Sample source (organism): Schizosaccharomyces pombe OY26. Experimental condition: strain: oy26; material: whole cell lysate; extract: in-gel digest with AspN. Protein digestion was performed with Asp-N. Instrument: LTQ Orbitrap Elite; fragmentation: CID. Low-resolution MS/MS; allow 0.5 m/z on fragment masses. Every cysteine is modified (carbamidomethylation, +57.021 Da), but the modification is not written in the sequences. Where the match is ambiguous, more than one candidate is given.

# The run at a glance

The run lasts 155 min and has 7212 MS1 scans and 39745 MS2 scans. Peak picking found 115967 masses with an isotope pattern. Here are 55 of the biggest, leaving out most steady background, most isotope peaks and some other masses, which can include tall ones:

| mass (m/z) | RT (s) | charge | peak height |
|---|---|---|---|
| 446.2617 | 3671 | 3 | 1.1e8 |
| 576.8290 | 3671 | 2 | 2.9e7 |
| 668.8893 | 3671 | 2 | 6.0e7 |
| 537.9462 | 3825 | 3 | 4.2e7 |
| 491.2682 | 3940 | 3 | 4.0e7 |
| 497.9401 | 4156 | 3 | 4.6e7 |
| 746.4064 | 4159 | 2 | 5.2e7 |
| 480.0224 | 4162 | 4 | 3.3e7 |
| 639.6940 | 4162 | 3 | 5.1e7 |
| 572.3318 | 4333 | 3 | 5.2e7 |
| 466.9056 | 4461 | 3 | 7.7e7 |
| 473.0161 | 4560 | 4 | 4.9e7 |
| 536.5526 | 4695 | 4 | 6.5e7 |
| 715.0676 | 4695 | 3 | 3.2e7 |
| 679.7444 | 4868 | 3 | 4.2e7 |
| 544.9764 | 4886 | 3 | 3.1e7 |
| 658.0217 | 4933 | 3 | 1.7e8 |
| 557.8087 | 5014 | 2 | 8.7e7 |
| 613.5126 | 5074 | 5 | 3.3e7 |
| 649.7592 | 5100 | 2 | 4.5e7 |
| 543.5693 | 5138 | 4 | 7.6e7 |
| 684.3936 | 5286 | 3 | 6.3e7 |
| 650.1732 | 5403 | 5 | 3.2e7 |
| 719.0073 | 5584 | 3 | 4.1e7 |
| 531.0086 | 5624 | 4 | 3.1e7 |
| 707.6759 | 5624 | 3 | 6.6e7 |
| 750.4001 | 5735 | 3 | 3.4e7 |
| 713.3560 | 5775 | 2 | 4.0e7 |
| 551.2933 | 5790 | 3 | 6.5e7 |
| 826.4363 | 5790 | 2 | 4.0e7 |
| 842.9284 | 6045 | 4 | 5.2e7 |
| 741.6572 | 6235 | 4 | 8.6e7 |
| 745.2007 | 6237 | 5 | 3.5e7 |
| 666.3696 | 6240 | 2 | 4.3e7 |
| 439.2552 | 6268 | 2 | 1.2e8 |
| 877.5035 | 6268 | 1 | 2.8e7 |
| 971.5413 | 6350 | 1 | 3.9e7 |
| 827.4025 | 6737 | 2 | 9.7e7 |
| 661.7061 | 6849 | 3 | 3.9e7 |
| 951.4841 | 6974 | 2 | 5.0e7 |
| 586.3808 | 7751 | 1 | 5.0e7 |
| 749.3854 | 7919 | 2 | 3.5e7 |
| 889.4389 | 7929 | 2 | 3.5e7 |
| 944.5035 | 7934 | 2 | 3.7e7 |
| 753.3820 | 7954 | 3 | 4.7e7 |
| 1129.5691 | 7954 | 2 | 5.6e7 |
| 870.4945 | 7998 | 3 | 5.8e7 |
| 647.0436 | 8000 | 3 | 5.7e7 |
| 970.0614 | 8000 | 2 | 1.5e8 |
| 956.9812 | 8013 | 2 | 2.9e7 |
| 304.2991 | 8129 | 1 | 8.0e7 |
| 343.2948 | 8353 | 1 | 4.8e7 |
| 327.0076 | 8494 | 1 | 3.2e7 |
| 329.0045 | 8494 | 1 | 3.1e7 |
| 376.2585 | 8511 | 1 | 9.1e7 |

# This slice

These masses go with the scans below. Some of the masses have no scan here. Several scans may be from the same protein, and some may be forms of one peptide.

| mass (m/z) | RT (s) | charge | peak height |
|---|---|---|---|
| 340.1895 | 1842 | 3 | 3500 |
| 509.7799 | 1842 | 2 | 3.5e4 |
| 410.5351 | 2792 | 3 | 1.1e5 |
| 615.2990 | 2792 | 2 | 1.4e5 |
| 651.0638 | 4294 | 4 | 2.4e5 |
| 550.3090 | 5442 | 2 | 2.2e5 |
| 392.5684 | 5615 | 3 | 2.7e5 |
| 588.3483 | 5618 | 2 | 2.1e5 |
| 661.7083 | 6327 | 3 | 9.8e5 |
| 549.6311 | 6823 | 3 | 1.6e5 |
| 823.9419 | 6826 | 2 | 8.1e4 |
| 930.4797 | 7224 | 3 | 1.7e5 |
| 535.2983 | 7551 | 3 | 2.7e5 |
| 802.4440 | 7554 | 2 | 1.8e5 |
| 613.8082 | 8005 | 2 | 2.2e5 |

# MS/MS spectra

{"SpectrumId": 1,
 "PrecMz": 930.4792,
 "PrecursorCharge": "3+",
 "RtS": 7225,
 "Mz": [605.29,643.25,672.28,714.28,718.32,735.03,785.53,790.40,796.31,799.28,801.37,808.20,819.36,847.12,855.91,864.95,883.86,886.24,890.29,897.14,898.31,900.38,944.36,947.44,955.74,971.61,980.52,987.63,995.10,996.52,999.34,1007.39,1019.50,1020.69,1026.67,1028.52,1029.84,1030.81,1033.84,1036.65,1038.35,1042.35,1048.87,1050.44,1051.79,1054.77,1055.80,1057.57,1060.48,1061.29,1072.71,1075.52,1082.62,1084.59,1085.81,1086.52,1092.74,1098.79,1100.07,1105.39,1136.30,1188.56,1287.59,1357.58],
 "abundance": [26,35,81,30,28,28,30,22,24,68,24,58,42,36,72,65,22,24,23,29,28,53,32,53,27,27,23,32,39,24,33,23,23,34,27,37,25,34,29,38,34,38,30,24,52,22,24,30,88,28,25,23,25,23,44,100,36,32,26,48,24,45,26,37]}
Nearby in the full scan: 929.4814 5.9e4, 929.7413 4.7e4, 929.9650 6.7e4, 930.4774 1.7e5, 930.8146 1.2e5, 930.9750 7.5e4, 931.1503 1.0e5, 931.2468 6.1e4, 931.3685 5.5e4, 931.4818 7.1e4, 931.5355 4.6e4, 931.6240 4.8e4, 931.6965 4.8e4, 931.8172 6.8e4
Match: [+42.0106]-SLEENVKEAKNAFNILQTLSVEDR
Reliability: fairly high
Assigned peaks: 605.29 is y5, 714.28 is b6, 718.32 is y6, 819.36 is y7, 947.44 is y8, 971.61 is b8, 1036.65 is b18++, 1038.35 is y18++, 1042.35 is b9, 1060.48 is y9, 1061.29 is y9 isotope, 1287.59 is y11

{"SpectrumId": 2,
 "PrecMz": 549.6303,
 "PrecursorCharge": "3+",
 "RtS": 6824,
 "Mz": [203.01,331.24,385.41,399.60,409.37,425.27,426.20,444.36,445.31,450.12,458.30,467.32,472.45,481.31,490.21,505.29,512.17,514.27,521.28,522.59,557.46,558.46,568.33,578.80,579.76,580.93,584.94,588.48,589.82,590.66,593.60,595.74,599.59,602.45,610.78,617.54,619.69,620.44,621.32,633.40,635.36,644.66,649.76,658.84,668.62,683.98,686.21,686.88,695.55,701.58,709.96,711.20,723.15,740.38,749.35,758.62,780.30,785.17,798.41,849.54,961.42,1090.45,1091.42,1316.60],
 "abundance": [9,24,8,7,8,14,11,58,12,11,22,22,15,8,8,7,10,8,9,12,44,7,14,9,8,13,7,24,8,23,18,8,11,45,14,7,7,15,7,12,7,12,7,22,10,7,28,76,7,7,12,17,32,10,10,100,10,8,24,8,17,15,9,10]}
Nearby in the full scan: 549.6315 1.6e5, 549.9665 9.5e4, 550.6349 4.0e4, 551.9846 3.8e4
Match: DIRYYSYELLKAL
Reliability: high
Assigned peaks: 203.01 is y2, 331.24 is y3, 399.60 is b6++, 425.27 is y7++, 444.36 is y4, 445.31 is y4 isotope, 472.45 is b7-H2O++, 481.31 is b7++, 557.46 is y5, 558.46 is y5 isotope, 602.45 is b9++, 649.76 is b10-H2O++, 658.84 is b10++, 709.96 is y11++, 711.20 is b5, 723.15 is b11++, 749.35 is b12-H2O++, 758.62 is b12++, 798.41 is b6, 849.54 is y7, 961.42 is b7, 1090.45 is b8, 1091.42 is b8 isotope, 1316.60 is b10

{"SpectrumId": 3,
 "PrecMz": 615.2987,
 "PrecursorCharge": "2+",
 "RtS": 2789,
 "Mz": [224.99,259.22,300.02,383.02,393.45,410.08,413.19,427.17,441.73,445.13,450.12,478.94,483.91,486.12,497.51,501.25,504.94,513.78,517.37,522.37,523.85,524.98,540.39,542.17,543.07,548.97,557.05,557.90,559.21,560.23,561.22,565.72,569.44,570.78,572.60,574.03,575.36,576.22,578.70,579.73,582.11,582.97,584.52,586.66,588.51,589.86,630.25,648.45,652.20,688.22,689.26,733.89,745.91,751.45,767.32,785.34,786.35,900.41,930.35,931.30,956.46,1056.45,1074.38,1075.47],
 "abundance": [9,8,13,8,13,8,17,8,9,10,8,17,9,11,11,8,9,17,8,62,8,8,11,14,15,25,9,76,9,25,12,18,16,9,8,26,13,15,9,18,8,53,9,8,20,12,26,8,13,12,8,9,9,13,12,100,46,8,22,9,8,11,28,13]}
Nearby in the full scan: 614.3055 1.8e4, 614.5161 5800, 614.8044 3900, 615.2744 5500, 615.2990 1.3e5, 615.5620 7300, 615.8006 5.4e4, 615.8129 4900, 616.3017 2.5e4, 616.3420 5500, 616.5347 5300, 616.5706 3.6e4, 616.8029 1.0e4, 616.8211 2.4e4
Match: DASGNPKFIGSH
Reliability: high
Assigned peaks: 224.99 is y2-H2O, 300.02 is y3, 413.19 is y4, 427.17 is b5-H2O, 445.13 is b5, 450.12 is y8++, 522.37 is y10++, 542.17 is b6, 557.90 is y11++, 560.23 is y5, 561.22 is y5 isotope, 652.20 is b7-H2O, 688.22 is y6, 767.32 is y7-H2O, 785.34 is y7, 786.35 is y7 isotope, 930.35 is b9, 931.30 is b9 isotope, 956.46 is y9, 1056.45 is b11-H2O, 1074.38 is b11, 1075.47 is b11 isotope

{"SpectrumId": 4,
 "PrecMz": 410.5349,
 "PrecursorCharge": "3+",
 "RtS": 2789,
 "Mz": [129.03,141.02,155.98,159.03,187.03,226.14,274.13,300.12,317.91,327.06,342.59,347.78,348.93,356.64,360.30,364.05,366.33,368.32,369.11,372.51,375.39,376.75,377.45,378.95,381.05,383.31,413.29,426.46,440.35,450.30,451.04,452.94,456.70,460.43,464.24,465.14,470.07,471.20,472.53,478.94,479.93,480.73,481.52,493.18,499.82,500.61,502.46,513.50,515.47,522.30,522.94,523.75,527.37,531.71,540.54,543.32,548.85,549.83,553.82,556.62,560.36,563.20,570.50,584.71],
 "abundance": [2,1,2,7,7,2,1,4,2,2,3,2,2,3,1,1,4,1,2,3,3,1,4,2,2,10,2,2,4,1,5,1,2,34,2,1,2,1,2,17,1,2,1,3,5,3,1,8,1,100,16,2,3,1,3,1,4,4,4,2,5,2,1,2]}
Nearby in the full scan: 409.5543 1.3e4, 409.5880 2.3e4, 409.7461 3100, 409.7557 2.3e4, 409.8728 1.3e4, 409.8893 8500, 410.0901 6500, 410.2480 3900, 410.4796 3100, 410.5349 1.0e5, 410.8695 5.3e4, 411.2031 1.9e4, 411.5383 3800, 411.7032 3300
The same neutral mass as scan 3, in a different charge state and at about the same time. Recurring here: scan 3's y3, y4, y5 and y10++.
Match: DASGNPKFIGSH
Reliability: high
Assigned peaks: 159.03 is a2, 187.03 is b2, 300.12 is y3, 413.29 is y4, 478.94 is y9++, 513.50 is y10-H2O++, 522.30 is y10++, 560.36 is y5

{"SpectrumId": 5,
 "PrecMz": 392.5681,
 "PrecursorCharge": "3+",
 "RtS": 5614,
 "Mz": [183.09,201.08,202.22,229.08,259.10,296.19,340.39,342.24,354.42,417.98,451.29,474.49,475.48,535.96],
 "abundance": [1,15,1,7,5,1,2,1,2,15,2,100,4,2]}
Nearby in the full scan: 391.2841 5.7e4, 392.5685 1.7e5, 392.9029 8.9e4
Match: DLLNRLLRY
Reliability: fairly high
Assigned peaks: 201.08 is a2, 229.08 is b2, 342.24 is b3, 417.98 is y6++, 451.29 is y3, 474.49 is y7++

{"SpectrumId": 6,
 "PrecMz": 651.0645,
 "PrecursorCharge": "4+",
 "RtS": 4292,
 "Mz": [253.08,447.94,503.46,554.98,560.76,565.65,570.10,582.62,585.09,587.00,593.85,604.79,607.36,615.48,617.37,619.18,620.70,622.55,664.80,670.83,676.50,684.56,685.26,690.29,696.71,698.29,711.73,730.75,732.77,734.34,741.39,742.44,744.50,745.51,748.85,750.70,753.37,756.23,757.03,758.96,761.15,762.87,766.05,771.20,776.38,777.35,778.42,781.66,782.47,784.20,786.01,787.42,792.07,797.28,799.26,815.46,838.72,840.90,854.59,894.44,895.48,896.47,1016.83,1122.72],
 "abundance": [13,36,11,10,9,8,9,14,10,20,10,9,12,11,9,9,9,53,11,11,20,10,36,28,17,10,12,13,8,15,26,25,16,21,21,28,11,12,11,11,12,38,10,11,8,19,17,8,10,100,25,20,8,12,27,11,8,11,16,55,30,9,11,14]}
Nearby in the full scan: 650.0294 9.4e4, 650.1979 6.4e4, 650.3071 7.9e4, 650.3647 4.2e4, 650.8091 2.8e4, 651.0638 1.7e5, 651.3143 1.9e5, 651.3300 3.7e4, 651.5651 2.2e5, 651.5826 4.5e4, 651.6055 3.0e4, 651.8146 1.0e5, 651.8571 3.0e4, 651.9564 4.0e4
Match: DHQERLTCQEAMAHPYFQVLK
Reliability: high
Assigned peaks: 253.08 is b2, 447.94 is y7++, 617.37 is y10++ or y5-NH3, 685.26 is b11++, 741.39 is b12-H2O++ or y18+++, 750.70 is b12++, 781.66 is y13++ or b19+++, 784.20 is y19+++, 786.01 is b13++, 797.28 is y6, 854.59 is b14++, 894.44 is y7, 895.48 is y7 isotope

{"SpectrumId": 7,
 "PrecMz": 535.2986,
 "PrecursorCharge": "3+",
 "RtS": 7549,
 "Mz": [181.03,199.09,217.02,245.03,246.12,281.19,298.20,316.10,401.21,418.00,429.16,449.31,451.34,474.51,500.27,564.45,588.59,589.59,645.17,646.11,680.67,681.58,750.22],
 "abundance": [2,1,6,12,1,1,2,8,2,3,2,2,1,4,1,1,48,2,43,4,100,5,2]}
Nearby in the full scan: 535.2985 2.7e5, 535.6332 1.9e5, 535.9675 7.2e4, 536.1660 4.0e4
Match: DEAIDLLNRLLRY
Reliability: high
Assigned peaks: 217.02 is a2, 245.03 is b2, 316.10 is b3, 418.00 is y6++, 429.16 is b4, 474.51 is y7++, 588.59 is y9++, 645.17 is y10++, 680.67 is y11++

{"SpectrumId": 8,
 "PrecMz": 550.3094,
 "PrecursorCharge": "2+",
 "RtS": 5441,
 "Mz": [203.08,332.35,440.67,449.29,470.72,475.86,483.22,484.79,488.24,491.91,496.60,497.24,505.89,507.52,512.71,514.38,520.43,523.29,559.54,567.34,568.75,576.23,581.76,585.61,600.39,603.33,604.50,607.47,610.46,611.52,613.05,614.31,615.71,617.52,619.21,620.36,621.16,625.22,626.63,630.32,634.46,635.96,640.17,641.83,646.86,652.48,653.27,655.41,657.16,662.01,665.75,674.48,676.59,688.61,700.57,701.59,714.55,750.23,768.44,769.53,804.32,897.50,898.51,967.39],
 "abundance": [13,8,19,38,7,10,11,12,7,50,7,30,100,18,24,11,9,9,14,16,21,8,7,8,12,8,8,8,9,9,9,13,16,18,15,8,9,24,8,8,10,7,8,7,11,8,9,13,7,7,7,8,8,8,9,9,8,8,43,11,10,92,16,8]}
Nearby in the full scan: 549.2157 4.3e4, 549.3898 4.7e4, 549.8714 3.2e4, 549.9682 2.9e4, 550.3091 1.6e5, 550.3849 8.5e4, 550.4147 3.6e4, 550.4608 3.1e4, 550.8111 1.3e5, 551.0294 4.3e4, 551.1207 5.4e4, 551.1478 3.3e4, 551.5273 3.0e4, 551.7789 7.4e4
Match: unidentified

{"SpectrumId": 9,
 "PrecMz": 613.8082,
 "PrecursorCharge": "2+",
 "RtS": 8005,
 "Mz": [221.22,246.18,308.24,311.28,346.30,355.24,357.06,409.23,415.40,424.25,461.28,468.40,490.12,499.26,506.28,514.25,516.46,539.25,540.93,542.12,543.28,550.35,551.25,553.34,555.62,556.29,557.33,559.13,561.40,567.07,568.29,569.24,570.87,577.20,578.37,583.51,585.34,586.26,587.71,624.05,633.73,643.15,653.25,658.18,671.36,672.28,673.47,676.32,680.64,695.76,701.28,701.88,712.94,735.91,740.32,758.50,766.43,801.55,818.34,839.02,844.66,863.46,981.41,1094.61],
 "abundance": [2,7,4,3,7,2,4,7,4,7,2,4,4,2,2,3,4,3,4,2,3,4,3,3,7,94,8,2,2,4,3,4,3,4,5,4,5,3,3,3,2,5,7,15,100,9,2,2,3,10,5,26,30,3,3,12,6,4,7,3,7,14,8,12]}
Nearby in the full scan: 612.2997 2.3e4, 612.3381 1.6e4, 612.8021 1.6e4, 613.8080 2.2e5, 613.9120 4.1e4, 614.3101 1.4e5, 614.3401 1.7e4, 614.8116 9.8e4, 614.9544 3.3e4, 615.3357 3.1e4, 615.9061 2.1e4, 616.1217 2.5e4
Match: DTFPPIFYLN
Reliability: high
Assigned peaks: 246.18 is y2, 409.23 is y3, 461.28 is b4, 539.25 is y4-NH3, 556.29 is y4, 557.33 is y4 isotope, 653.25 is b6-H2O, 671.36 is b6, 672.28 is b6 isotope, 766.43 is y6, 818.34 is b7, 863.46 is y7, 981.41 is b8, 1094.61 is b9

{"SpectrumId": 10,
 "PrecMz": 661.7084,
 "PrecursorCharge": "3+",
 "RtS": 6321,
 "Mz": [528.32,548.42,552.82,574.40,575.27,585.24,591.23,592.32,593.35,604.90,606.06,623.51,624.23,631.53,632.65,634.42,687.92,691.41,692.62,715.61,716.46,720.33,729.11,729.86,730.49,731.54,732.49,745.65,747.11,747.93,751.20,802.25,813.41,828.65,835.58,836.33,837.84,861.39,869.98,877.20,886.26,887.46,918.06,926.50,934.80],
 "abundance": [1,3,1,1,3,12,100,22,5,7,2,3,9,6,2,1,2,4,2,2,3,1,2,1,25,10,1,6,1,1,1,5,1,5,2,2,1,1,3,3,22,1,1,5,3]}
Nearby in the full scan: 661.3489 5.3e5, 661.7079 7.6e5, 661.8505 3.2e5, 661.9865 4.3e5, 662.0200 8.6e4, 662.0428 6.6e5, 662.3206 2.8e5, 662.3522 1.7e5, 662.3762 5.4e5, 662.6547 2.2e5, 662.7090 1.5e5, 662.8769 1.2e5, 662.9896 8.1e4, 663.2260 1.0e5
Match: unknown

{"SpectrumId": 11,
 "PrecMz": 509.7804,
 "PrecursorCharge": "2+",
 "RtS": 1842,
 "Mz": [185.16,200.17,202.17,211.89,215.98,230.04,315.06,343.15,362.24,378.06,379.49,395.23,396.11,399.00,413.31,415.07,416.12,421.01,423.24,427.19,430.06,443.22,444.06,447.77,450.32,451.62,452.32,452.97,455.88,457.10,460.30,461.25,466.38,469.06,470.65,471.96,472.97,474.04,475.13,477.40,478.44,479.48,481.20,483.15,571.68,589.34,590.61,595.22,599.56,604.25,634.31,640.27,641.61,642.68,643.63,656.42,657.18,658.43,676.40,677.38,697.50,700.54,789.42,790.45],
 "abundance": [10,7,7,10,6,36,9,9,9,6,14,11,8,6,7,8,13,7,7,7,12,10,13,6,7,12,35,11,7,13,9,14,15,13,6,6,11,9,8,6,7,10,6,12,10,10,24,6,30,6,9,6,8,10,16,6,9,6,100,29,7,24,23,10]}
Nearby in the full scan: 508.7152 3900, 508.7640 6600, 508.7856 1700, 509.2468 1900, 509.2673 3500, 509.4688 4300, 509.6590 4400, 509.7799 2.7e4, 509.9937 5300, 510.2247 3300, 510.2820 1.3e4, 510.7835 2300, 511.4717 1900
Match: DNISQVSKK
Reliability: high
Assigned peaks: 202.17 is a2, 230.04 is b2, 315.06 is a3, 343.15 is b3, 362.24 is y3, 395.23 is y7++, 430.06 is b4, 443.22 is y4-H2O or y8-H2O++, 452.32 is y8++, 461.25 is y4, 589.34 is y5, 640.27 is b6-NH3, 657.18 is b6, 676.40 is y6, 677.38 is y6 isotope, 789.42 is y7, 790.45 is y7 isotope

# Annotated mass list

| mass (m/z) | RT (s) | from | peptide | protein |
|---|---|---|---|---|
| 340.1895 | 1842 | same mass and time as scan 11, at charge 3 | DNISQVSKK | pro1 |
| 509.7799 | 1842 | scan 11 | DNISQVSKK | pro1 |
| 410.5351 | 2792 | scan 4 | DASGNPKFIGSH | mvd1 |
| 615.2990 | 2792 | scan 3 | DASGNPKFIGSH | mvd1 |
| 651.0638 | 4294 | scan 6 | DHQERLTCQEAMAHPYFQVLK | cka1 |
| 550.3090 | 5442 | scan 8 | no label | - |
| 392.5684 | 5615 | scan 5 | DLLNRLLRY | cka1 |
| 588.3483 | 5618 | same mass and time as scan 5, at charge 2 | DLLNRLLRY | cka1 |
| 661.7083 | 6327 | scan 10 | no label | - |
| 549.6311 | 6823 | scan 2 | DIRYYSYELLKAL | cka1 |
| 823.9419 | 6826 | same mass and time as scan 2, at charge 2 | DIRYYSYELLKAL | cka1 |
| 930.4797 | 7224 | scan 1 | [+42.0106]-SLEENVKEAKNAFNILQTLSVEDR | pro1 |
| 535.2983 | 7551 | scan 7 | DEAIDLLNRLLRY | cka1 |
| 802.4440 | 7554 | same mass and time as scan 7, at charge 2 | DEAIDLLNRLLRY | cka1 |
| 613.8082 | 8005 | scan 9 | DTFPPIFYLN | mvd1 |

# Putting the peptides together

- Scans 1 and 11: 2 peptides of Probable gamma-glutamyl phosphate reductase (pro1, Q9UT44). These scans cover residues 2-25 and 443-451 of its 451 residues.
- Scans 2, 5, 6 and 7: 4 peptides of Casein kinase II subunit alpha (cka1, P40231). These scans cover residues 136-148 and 299-332 of its 332 residues.
- Scans 3, 4 and 9: 2 peptides of Diphosphomevalonate decarboxylase (mvd1, O13963). These scans cover residues 269-278 and 382-393 of its 393 residues.